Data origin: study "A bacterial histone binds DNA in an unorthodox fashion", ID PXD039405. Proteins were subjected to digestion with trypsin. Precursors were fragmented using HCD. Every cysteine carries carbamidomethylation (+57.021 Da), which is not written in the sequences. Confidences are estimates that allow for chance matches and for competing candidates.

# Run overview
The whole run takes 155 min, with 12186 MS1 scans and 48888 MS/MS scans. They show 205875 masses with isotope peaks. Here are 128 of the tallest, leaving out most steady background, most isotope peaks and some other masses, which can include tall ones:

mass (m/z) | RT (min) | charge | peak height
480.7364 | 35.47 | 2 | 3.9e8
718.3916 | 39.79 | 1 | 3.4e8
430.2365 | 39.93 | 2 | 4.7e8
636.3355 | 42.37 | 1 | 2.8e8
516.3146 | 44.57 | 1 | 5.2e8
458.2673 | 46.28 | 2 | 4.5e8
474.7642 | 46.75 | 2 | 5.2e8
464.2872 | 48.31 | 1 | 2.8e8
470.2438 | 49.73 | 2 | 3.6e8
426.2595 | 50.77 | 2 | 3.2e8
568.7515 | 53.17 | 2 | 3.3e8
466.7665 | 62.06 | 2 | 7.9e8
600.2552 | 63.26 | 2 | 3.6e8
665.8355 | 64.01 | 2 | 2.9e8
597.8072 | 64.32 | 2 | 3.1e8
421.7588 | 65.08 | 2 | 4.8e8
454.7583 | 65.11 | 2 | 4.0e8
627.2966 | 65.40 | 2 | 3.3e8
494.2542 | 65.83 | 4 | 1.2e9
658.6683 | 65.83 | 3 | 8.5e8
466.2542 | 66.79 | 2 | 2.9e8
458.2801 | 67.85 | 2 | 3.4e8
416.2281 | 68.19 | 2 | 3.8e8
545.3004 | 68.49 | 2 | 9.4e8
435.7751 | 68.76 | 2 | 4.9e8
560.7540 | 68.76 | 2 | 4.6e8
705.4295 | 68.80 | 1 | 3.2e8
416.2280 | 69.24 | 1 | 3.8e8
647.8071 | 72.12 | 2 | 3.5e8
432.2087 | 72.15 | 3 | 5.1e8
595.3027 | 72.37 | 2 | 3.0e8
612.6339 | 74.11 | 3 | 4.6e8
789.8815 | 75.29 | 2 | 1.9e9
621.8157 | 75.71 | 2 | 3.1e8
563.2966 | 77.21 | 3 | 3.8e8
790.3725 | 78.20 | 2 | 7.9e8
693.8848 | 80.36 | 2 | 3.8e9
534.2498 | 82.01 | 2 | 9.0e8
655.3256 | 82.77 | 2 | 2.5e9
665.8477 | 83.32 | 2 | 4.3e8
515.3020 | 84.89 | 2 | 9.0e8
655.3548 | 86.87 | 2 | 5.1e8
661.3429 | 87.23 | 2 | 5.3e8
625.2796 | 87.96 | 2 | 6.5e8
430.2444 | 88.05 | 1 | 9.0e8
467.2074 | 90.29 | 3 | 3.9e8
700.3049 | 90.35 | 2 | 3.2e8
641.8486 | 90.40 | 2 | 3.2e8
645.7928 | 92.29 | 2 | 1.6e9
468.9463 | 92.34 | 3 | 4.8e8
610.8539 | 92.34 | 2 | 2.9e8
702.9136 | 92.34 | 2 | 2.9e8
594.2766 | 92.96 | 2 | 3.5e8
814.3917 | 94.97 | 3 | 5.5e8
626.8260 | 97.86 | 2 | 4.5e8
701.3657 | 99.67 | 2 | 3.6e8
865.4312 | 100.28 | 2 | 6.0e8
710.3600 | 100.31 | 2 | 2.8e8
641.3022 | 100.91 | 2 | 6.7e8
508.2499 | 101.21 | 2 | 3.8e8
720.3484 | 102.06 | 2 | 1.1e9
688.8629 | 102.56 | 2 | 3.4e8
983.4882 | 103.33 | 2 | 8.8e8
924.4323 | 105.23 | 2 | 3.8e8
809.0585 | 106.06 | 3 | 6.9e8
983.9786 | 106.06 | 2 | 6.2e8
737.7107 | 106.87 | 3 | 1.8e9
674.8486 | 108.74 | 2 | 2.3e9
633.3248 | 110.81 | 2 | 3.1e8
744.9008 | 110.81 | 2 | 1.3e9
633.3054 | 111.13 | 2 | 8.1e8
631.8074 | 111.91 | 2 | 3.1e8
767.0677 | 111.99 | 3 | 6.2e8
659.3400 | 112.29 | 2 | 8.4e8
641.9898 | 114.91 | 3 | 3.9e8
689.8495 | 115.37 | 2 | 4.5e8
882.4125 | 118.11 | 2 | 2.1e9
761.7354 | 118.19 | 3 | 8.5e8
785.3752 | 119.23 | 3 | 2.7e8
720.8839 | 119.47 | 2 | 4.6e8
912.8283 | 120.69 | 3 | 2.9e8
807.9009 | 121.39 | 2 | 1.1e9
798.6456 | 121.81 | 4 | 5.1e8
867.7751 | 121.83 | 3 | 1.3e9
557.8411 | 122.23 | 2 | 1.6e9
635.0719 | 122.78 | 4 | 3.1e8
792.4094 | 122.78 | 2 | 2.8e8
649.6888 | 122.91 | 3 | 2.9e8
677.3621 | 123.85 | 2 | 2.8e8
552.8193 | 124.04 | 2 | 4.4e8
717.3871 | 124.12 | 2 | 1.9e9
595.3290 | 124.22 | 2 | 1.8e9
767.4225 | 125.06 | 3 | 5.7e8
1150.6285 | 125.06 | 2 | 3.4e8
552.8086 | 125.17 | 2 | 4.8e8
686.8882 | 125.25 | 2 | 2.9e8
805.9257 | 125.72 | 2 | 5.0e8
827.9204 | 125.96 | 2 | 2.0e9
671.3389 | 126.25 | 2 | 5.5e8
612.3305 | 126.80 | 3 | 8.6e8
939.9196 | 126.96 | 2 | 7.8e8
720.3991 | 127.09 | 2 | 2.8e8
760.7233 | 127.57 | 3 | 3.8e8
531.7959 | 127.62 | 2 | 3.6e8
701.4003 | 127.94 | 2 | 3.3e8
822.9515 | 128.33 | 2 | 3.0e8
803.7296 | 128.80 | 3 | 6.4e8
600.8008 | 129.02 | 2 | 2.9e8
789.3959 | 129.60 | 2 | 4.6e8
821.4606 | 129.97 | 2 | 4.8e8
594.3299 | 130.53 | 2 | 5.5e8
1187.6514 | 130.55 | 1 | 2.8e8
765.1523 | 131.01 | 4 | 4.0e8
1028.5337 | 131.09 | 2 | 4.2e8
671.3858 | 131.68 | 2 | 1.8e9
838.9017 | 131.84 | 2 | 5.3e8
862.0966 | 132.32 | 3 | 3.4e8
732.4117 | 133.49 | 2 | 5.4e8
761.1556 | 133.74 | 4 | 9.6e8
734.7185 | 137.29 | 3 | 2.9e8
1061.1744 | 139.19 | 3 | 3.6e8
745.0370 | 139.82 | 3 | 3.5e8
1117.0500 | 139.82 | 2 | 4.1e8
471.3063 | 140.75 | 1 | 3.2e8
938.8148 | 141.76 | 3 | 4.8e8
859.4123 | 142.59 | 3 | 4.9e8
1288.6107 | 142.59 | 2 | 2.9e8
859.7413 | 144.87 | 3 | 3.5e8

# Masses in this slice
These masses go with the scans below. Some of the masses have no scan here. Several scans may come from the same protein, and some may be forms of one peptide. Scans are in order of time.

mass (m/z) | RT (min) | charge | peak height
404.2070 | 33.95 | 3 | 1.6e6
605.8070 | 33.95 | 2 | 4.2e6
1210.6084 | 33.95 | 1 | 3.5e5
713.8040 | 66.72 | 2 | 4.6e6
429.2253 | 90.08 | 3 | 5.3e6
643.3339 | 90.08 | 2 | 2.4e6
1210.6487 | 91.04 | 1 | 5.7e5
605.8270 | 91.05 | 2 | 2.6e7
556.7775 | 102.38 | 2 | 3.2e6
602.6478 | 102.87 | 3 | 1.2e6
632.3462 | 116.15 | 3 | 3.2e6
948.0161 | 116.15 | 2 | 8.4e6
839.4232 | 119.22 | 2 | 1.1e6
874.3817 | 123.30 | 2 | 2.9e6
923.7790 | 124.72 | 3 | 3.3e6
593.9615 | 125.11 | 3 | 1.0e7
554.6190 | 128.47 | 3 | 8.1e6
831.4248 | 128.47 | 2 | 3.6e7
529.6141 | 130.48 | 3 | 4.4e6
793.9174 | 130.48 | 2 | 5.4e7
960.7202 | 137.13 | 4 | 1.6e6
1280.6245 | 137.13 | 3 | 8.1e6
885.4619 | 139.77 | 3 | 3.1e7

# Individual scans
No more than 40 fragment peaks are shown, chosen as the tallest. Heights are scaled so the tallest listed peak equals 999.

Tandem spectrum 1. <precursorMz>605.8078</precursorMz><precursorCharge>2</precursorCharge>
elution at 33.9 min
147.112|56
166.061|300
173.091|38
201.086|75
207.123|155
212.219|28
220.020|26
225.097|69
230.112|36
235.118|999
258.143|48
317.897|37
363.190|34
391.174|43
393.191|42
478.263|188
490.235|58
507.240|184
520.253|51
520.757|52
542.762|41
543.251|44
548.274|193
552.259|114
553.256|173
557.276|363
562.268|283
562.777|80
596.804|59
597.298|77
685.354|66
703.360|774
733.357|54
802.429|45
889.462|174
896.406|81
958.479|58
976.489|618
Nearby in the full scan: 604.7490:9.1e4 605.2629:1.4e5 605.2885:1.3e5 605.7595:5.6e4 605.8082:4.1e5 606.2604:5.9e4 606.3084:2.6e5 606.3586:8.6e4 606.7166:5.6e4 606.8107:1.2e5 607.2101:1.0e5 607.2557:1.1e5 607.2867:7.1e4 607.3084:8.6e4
Assigned peaks: y1 at 147.112 | y3 at 363.190 | y5 at 507.240 | y7 at 703.360 | y8 at 802.429 | y9 at 889.462 | y10 at 976.489 | y11(2+) at 557.276 | b2 at 235.118 | y2-H2O at 258.143 | y7-H2O at 685.354 | y10-H2O at 958.479 | y11-H2O(2+) at 548.274 | b4-H2O at 391.174 | b5-H2O at 490.235 | a2 at 207.123 | p-H2O(2+) at 596.804 | p-NH3(2+) at 597.298 | int HS at 225.097
What it could be:
* PHSSVPVGSSEK [very strong]

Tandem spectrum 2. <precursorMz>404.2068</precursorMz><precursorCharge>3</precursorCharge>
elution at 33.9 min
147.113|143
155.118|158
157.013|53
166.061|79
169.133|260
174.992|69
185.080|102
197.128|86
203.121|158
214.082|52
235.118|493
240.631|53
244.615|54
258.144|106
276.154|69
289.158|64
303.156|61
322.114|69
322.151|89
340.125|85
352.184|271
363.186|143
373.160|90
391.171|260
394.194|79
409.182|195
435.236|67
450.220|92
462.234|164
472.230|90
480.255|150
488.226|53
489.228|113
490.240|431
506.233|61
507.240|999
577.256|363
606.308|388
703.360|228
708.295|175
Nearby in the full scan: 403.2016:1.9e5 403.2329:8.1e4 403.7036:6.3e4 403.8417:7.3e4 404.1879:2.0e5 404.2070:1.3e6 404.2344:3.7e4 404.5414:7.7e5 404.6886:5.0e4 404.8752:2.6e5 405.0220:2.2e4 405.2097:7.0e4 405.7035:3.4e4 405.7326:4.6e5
Same neutral mass as scan 1, in a different charge state and at about the same time. Recurring here: scan 1's b2, y1, y3, y5 and y7.
Assigned peaks: y1 at 147.113 | y2 at 276.154 | y3 at 363.186 | y4 at 450.220 | y5 at 507.240 | y6 at 606.308 | y7 at 703.360 | y7(2+) at 352.184 | b2 at 235.118 | b3 at 322.151 | b4 at 409.182 | b6(2+) at 303.156 | y2-H2O at 258.144 | y5-H2O at 489.228 | b4-H2O at 391.171 | b5-H2O at 490.240 | int VP-CO at 169.133 | int VP at 197.128
What it could be:
* PHSSVPVGSSEK [very strong]

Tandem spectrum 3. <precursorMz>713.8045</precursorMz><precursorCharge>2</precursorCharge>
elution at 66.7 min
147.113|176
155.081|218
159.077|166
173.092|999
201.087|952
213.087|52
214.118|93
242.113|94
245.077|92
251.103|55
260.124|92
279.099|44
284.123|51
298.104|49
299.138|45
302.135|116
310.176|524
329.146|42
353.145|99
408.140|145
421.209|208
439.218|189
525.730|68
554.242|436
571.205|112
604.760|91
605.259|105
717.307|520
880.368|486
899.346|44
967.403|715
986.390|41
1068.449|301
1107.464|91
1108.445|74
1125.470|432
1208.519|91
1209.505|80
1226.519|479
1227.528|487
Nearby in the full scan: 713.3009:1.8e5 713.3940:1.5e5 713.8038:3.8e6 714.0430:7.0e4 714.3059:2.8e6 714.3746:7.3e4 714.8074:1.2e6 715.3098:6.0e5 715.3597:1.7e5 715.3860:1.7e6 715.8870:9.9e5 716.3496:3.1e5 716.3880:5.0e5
Assigned peaks: y1 at 147.113 | y2 at 310.176 | y3 at 439.218 | y4 at 554.242 | y5 at 717.307 | y6 at 880.368 | y7 at 967.403 | y8 at 1068.449 | y9 at 1125.470 | y10 at 1226.519 | b2 at 201.087 | b3 at 302.135 | y3-H2O at 421.209 | y9-H2O at 1107.464 | y9-NH3 at 1108.445 | y10-H2O at 1208.519 | y10-H2O(2+) at 604.760 | b3-H2O at 284.123 | a2 at 173.092 | int TG at 159.077 | int TGT-H2O at 242.113 | int DE at 245.077 | int SY at 251.103 | int TGT at 260.124 | int YD at 279.099 | int YDE at 408.140 | int YYDE at 571.205 | y10-H2O(2+) iso1 at 605.259 | y10 iso1 at 1227.528
What it could be:
* AETGTSYYDEYK [very strong]

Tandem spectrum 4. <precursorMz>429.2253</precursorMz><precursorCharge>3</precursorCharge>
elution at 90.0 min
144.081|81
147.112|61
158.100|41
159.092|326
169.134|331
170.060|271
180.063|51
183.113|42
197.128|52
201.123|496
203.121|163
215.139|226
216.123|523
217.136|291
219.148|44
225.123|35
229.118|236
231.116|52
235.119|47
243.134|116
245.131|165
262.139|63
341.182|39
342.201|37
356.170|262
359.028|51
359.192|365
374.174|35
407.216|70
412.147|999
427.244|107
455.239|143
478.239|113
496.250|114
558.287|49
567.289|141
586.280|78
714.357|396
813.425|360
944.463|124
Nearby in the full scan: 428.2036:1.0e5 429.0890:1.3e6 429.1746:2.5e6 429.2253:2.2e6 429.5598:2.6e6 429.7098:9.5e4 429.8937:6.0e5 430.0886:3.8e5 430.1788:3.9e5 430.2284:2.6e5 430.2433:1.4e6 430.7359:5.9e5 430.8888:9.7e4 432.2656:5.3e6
Assigned peaks: y1 at 147.112 | y2 at 262.139 | y3 at 359.192 | y4 at 496.250 | y5 at 567.289 | y6 at 714.357 | y7 at 813.425 | y7(2+) at 407.216 | y8 at 944.463 | b2 at 229.118 | b3 at 342.201 | y3-H2O at 341.182 | y4-H2O at 478.239 | a2 at 201.123 | int FAH at 356.170 | int ELM at 374.174 | int VFAH at 455.239
What it could be:
* VELMVFAHPDK [very strong]

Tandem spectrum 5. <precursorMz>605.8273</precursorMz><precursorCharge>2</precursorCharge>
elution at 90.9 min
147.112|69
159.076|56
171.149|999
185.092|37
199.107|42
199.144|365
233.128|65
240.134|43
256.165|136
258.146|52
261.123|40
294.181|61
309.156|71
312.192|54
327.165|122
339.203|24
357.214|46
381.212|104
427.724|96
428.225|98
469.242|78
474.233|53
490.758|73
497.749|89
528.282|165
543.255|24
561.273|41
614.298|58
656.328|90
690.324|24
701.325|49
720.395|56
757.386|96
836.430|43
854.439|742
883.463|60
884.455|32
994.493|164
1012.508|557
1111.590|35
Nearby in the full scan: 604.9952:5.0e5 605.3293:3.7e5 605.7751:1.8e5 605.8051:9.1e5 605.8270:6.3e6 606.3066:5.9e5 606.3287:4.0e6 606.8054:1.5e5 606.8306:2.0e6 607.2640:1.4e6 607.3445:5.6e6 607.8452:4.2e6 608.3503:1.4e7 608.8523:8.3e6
Assigned peaks: y1 at 147.112 | y2 at 294.181 | y3 at 381.212 | y4 at 528.282 | y6 at 757.386 | y7 at 854.439 | y7(2+) at 427.724 | y9 at 1012.508 | b2 at 199.144 | b3 at 256.165 | b4 at 357.214 | y7-H2O at 836.430 | y8-H2O(2+) at 469.242 | y9-H2O at 994.493 | y9-H2O(2+) at 497.749 | b4-H2O at 339.203 | a2 at 171.149 | int GT at 159.076 | int TP at 199.107 | int VGT-H2O at 240.134 | int VGT at 258.146 | int PTQ-H2O at 309.156 | int PTQ at 327.165 | int PTQF at 474.233 | y7(2+) iso1 at 428.225
What it could be:
* VVGTPTQFSFK [very strong]

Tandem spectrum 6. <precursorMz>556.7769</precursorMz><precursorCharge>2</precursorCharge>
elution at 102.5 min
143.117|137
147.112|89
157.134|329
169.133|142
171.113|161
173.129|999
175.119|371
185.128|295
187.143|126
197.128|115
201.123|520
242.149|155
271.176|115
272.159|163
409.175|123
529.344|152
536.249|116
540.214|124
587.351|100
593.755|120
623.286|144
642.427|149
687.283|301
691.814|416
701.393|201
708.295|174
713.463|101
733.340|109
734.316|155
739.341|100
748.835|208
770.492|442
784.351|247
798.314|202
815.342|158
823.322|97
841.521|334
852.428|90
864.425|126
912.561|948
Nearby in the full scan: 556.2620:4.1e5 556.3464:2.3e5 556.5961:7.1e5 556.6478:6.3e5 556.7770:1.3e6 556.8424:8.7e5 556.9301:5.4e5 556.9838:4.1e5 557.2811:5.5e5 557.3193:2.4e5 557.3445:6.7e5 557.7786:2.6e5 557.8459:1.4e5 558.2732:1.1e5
Assigned peaks: y1 at 147.112 | y3 at 409.175 | y4 at 540.214 | y5 at 687.283 | y6 at 815.342 | b2 at 185.128 | y5-CH4SO at 623.286 | y6-NH3 at 798.314 | y7-CH4SO at 864.425 | a2 at 157.134
What it could be:
* ALIQFMM[Oxidation]DK [strong]

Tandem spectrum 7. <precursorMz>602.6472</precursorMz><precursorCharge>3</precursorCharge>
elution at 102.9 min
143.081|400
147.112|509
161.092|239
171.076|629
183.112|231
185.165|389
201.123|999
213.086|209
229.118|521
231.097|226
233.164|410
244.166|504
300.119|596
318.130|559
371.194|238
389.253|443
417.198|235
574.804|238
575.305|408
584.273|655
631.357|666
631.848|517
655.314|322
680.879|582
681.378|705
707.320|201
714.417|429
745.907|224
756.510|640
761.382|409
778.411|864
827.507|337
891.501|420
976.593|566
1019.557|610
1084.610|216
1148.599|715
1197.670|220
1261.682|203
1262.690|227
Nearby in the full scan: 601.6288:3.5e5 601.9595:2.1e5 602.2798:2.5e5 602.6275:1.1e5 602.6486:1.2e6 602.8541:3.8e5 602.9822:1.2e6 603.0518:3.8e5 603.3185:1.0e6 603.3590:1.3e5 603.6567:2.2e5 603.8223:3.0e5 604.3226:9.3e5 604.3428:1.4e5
Assigned peaks: y1 at 147.112 | y3 at 389.253 | y6 at 778.411 | y7 at 891.501 | y8 at 1019.557 | y9 at 1148.599 | y9(2+) at 574.804 | y10 at 1261.682 | y11(2+) at 680.879 | y6-CH4SO at 714.417 | y6-NH3 at 761.382 | int STE-H2O at 300.119 | int STE at 318.130 | int LEQ at 371.194 | int STEV at 417.198 | y11(2+) iso1 at 681.378 | y10 iso1 at 1262.690
What it could be:
* GASTEVLEQIM[Oxidation]ELNKK [very strong]

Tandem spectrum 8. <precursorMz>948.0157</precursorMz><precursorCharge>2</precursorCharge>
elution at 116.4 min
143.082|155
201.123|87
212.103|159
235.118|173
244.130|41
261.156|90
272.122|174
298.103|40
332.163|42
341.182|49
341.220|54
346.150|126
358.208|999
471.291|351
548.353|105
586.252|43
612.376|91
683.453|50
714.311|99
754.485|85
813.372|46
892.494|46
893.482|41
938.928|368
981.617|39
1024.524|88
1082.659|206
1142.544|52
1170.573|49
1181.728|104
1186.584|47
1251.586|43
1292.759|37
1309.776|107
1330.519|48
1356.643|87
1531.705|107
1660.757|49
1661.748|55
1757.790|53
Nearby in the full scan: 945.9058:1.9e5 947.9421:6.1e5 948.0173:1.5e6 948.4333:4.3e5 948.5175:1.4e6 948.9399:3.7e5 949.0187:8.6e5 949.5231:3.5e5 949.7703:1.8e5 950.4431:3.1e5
Assigned peaks: y2 at 261.156 | y3 at 358.208 | y4 at 471.291 | y6 at 683.453 | y7 at 754.485 | y9 at 981.617 | y10 at 1082.659 | y11 at 1181.728 | y12 at 1309.776 | b2 at 143.082 | b3 at 272.122 | b6 at 586.252 | b7 at 714.311 | b8 at 813.372 | y3-NH3 at 341.182 | y12-NH3 at 1292.759 | a3 at 244.130 | int VT at 201.123 | int PN at 212.103
What it could be:
* AAEADQQVTNLALVIPNK [very strong]

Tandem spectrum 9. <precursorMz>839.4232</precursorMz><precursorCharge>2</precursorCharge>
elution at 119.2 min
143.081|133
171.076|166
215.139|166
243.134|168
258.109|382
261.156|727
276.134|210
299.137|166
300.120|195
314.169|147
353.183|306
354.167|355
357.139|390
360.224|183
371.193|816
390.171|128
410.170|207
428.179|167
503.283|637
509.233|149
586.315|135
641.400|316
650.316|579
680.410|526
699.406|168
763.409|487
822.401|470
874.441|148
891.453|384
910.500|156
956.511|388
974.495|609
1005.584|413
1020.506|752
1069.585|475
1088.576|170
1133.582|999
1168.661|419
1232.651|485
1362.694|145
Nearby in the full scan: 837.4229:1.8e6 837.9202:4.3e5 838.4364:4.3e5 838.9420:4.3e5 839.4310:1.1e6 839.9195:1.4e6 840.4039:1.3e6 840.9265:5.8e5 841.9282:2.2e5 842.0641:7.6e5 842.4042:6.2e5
Compared with scan 7, the neutral mass is about 128.09 Da lighter. Moved by the same mass: scan 7's y6 to 650.316 (y5 here), y7 to 763.409 (y6 here), y8 to 891.453 (y7 here), y9 to 1020.506 (y8 here), y10 to 1133.582 (y9 here).
Assigned peaks: y2 at 261.156 | y4 at 503.283 | y5 at 650.316 | y6 at 763.409 | y7 at 891.453 | y8 at 1020.506 | y9 at 1133.582 | y10 at 1232.651 | y5-CH4SO at 586.315 | y6-CH4SO at 699.406 | y7-NH3 at 874.441 | y9-CH4SO at 1069.585 | y10-CH4SO at 1168.661 | b4-H2O at 299.137 | b5-H2O at 428.179 | int LEQ-H2O at 353.183 | int LEQ at 371.193 | int IM[Oxidation]E at 390.171
What it could be:
* GASTEVLEQIM[Oxidation]ELNK [very strong]

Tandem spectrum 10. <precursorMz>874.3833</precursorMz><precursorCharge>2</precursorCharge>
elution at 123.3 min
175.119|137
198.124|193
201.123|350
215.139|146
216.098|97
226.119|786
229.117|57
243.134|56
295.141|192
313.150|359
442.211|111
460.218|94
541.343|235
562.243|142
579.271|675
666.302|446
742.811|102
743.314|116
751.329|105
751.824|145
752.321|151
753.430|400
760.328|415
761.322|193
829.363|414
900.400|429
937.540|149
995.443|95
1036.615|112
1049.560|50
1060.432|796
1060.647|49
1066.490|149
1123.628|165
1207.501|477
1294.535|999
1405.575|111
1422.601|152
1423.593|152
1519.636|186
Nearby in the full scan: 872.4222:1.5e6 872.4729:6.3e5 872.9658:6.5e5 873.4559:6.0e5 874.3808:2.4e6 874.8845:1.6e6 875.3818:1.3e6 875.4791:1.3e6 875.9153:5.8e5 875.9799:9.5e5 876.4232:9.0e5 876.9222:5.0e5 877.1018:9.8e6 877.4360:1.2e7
Assigned peaks: y1 at 175.119 | y4 at 579.271 | y5 at 666.302 | y6 at 829.363 | y7 at 900.400 | y8 at 1060.432 | y9 at 1207.501 | y10 at 1294.535 | y11 at 1422.601 | y12 at 1519.636 | y12(2+) at 760.328 | b2 at 229.117 | y4-NH3 at 562.243 | y11-NH3 at 1405.575 | y12-H2O(2+) at 751.329 | a2 at 201.123 | int PQ-CO at 198.124 | int QS at 216.098 | int PQ at 226.119 | int PQS-H2O at 295.141 | int PQS at 313.150 | int PQSF at 460.218 | y12-H2O(2+) iso1 at 751.824 | y12-H2O(2+) iso2 at 752.321 | y11 iso1 at 1423.593
What it could be:
* DLPQSFCAYSPCFR [very strong]

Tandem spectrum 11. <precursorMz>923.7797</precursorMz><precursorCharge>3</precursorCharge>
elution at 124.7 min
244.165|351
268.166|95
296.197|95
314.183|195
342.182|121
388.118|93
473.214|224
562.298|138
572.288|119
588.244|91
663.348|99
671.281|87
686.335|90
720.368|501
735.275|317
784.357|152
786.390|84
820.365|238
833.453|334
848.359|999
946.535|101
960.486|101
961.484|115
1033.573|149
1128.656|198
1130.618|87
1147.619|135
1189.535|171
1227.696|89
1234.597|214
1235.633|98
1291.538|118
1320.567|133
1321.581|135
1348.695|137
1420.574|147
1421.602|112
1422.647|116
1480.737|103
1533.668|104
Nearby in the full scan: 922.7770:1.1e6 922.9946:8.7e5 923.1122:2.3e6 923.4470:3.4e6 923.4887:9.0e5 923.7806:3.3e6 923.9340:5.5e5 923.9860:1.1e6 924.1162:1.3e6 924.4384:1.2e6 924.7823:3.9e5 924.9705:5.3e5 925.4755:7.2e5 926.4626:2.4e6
Assigned peaks: y2 at 244.165 | y5 at 562.298 | y6 at 663.348 | y7 at 720.368 | y8 at 833.453 | y9 at 946.535 | y10 at 1033.573 | y11 at 1147.619 | y13 at 1348.695 | y18(2+) at 960.486 | b5 at 588.244 | b6 at 735.275 | b7 at 848.359 | b8(2+) at 473.214 | b10 at 1189.535 | b11 at 1320.567 | b13 at 1533.668 | b6-CH4SO at 671.281 | a7 at 820.365 | int PPF at 342.182 | int PPFMV at 572.288 | int PPFMVN at 686.335 | b11 iso1 at 1321.581
What it could be:
* HGYTEM[Oxidation]IPPFMVNSNSLLGTGNFPK as its M+2 isotope [very strong]

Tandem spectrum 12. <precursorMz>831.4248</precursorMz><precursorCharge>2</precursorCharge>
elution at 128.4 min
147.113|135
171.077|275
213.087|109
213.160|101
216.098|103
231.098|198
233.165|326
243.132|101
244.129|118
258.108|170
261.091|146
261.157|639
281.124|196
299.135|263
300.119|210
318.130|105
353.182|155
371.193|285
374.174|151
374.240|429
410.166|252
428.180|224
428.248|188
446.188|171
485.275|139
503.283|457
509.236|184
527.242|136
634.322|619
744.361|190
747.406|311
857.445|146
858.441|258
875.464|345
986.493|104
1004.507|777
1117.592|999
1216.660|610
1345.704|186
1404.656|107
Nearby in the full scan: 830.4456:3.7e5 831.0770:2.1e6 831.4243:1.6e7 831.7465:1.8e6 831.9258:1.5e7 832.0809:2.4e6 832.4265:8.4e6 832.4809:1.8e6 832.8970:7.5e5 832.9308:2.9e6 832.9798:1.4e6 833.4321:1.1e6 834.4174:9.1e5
Relative to scan 9, this peptide measures about 16.00 Da lighter. Shared peaks include scan 9's y2 and y4. Moved by the same mass: scan 9's y5 to 634.322, y6 to 747.406, y7 to 875.464, y8 to 1004.507, y9 to 1117.592.
Assigned peaks: y1 at 147.113 | y2 at 261.157 | y3 at 374.240 | y4 at 503.283 | y5 at 634.322 | y6 at 747.406 | y7 at 875.464 | y8 at 1004.507 | y9 at 1117.592 | y10 at 1216.660 | y11 at 1345.704 | b3 at 216.098 | b5 at 446.188 | y2-NH3 at 244.129 | y4-H2O at 485.275 | y7-NH3 at 858.441 | y8-H2O at 986.493 | b4-H2O at 299.135 | b5-H2O at 428.180 | b6-H2O at 527.242 | int TE-H2O at 213.087 | int VL at 213.160 | int TE at 231.098 | int LE at 243.132 | int EQ at 258.108 | int ME at 261.091 | int STE-H2O at 300.119 | int STE at 318.130 | int LEQ-H2O at 353.182 | int LEQ at 371.193 | int IME at 374.174
What it could be:
* GASTEVLEQIMELNK [very strong]

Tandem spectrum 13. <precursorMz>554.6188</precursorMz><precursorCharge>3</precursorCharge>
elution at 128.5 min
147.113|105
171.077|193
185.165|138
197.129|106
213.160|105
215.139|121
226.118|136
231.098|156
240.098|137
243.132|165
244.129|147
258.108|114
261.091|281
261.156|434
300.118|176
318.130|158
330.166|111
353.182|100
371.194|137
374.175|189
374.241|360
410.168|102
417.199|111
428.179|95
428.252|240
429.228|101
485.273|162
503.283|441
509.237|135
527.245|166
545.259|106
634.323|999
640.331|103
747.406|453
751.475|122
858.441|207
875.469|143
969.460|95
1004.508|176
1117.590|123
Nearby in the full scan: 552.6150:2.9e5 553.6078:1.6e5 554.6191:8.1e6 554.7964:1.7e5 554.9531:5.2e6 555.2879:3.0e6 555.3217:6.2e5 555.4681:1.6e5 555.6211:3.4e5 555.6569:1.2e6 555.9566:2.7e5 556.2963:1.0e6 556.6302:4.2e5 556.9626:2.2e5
Same neutral mass as scan 12, at another charge and at about the same time. Shared peaks include scan 12's y2, y3, y4, y5, y6, y7, y8 and y9.
Assigned peaks: y1 at 147.113 | y2 at 261.156 | y3 at 374.241 | y4 at 503.283 | y5 at 634.323 | y6 at 747.406 | y7 at 875.469 | y8 at 1004.508 | y9 at 1117.590 | b6 at 545.259 | y2-NH3 at 244.129 | y4-H2O at 485.273 | y7-NH3 at 858.441 | y7-H2O(2+) at 429.228 | b5-H2O at 428.179 | b6-H2O at 527.245 | b7-H2O at 640.331 | int VL-CO at 185.165 | int VL at 213.160 | int LE-CO at 215.139 | int TE at 231.098 | int EQ-H2O at 240.098 | int LE at 243.132 | int EQ at 258.108 | int ME at 261.091 | int STE-H2O at 300.118 | int STE at 318.130 | int TEV at 330.166 | int LEQ-H2O at 353.182 | int LEQ at 371.194 | int IME at 374.175 | int STEV at 417.199
What it could be:
* GASTEVLEQIMELNK [very strong]

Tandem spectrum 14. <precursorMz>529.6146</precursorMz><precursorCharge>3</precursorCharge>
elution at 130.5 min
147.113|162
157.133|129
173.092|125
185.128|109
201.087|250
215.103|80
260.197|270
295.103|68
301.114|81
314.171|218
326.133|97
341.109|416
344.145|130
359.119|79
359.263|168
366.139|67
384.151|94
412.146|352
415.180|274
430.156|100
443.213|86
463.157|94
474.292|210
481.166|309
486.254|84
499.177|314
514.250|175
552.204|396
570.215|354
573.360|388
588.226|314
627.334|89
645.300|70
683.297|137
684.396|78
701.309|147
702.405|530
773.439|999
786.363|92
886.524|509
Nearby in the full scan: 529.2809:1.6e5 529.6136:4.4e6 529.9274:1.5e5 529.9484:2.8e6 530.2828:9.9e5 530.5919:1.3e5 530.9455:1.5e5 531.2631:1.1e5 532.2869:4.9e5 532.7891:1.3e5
Assigned peaks: y1 at 147.113 | y2 at 260.197 | y3 at 359.263 | y4 at 474.292 | y5 at 573.360 | y6 at 702.405 | y7 at 773.439 | y8 at 886.524 | b4 at 359.119 | b5 at 430.156 | b7 at 588.226 | b8 at 701.309 | y6-H2O at 684.396 | b4-H2O at 341.109 | b5-H2O at 412.146 | b6-H2O at 499.177 | b7-H2O at 570.215 | b8-H2O at 683.297 | int AI-CO at 157.133 | int AE-CO at 173.092 | int AI at 185.128 | int AE at 201.087 | int VD at 215.103 | int GGDA at 301.114 | int LAE at 314.171 | int EVD-H2O at 326.133 | int EVD at 344.145 | int AEVD at 415.180 | int EVDV at 443.213
What it could be:
* EGGDASAILAEVDVLK [very strong]

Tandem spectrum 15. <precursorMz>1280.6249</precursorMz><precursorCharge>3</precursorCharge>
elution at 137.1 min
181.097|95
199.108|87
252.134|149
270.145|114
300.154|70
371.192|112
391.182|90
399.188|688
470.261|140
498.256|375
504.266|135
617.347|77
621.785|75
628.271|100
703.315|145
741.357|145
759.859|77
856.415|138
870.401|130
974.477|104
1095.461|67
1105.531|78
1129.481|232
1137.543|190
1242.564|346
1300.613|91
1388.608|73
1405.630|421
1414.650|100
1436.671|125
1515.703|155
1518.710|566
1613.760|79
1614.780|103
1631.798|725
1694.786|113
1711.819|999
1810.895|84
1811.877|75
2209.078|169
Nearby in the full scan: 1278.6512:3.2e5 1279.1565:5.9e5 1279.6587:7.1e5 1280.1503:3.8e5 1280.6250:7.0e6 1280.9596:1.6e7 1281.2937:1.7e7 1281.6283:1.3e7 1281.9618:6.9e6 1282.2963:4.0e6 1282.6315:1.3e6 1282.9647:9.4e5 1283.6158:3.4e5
Assigned peaks: y3 at 391.182 | y4 at 504.266 | y5 at 617.347 | y8 at 974.477 | y9 at 1137.543 | y10 at 1300.613 | y11 at 1414.650 | y12 at 1515.703 | y13 at 1614.780 | y14 at 1711.819 | y14(2+) at 856.415 | y15 at 1810.895 | y19 at 2209.078 | b5 at 628.271 | b6 at 741.357 | b7 at 870.401 | b10 at 1129.481 | b11 at 1242.564 | b11(2+) at 621.785 | b12 at 1405.630 | b12(2+) at 703.315 | b13 at 1518.710 | b13(2+) at 759.859 | b14 at 1631.798 | y14-NH3 at 1694.786 | b16-H2O at 1811.877 | int PT-H2O at 181.097 | int PT at 199.108 | int PTA-H2O at 252.134 | int PTA at 270.145 | int LEG at 300.154 | int PTAE at 399.188 | int NEIL at 470.261 | int PTAEV at 498.256
What it could be:
* EDVFHLEGSDLYLIPTAEVPVTNYYNNEILDEK [very strong]

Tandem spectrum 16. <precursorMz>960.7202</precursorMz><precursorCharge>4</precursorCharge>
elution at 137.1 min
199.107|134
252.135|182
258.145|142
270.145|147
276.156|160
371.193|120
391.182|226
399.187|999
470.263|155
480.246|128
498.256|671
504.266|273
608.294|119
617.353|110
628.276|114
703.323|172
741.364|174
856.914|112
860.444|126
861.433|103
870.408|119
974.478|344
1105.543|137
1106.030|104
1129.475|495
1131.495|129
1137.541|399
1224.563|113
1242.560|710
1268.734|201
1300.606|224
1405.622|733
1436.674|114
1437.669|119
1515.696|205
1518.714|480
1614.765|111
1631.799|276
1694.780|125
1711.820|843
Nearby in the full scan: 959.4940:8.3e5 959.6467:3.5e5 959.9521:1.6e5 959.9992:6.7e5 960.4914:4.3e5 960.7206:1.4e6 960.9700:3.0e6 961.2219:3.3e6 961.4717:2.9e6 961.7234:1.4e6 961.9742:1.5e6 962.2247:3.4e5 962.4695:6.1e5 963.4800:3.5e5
The same neutral mass as scan 15, in a different charge state and at about the same time. Shared peaks include that scan's y4, y5, y8, y9, y10, y12, y13 and y14.
Assigned peaks: y2 at 276.156 | y3 at 391.182 | y4 at 504.266 | y5 at 617.353 | y7 at 860.444 | y8 at 974.478 | y9 at 1137.541 | y10 at 1300.606 | y12 at 1515.696 | y13 at 1614.765 | y14 at 1711.820 | b5 at 628.276 | b6 at 741.364 | b7 at 870.408 | b10 at 1129.475 | b11 at 1242.560 | b12 at 1405.622 | b12(2+) at 703.323 | b13 at 1518.714 | b14 at 1631.799 | y2-H2O at 258.145 | y14-NH3 at 1694.780 | b11-H2O at 1224.563 | int PT at 199.107 | int PTA-H2O at 252.135 | int PTA at 270.145 | int PTAE at 399.187 | int NEIL at 470.263 | int PTAEV at 498.256
What it could be:
* EDVFHLEGSDLYLIPTAEVPVTNYYNNEILDEK [very strong]

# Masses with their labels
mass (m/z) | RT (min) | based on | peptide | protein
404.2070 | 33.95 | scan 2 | PHSSVPVGSSEK | serS
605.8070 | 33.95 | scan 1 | PHSSVPVGSSEK | serS
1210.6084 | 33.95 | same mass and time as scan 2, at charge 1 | PHSSVPVGSSEK | serS
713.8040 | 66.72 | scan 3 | AETGTSYYDEYK | serS
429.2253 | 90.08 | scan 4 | VELMVFAHPDK | serS
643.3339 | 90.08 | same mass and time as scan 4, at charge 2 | VELMVFAHPDK | serS
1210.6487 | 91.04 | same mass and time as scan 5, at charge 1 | VVGTPTQFSFK | serS
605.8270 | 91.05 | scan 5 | VVGTPTQFSFK | serS
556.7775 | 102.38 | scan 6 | ALIQFMM[Oxidation]DK | serS
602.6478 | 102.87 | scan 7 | GASTEVLEQIM[Oxidation]ELNKK | serS
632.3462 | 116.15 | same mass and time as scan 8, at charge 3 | AAEADQQVTNLALVIPNK | serS
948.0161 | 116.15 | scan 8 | AAEADQQVTNLALVIPNK | serS
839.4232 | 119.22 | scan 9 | GASTEVLEQIM[Oxidation]ELNK | serS
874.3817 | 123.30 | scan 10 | DLPQSFCAYSPCFR | serS
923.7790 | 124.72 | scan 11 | HGYTEM[Oxidation]IPPFMVNSNSLLGTGNFPK as its M+2 isotope | serS
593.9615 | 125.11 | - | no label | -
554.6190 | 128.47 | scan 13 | GASTEVLEQIMELNK | serS
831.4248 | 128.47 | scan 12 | GASTEVLEQIMELNK | serS
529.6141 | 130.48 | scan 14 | EGGDASAILAEVDVLK | serS
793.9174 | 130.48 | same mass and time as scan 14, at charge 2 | EGGDASAILAEVDVLK | serS
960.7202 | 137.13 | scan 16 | EDVFHLEGSDLYLIPTAEVPVTNYYNNEILDEK | serS
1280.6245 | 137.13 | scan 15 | EDVFHLEGSDLYLIPTAEVPVTNYYNNEILDEK | serS
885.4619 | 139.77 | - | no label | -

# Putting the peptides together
- Scans 1, 2, 3, 4, 5, 6, 7, 8, 9, 10, 11, 12, 13, 14, 15 and 16: 12 peptides of Serine--tRNA ligase (serS, Q6MRK1). These scans cover residues 11-22, 29-44, 72-87, 97-126, 133-143, 183-191, 196-220, 223-269 and 291-301 of its 431 residues.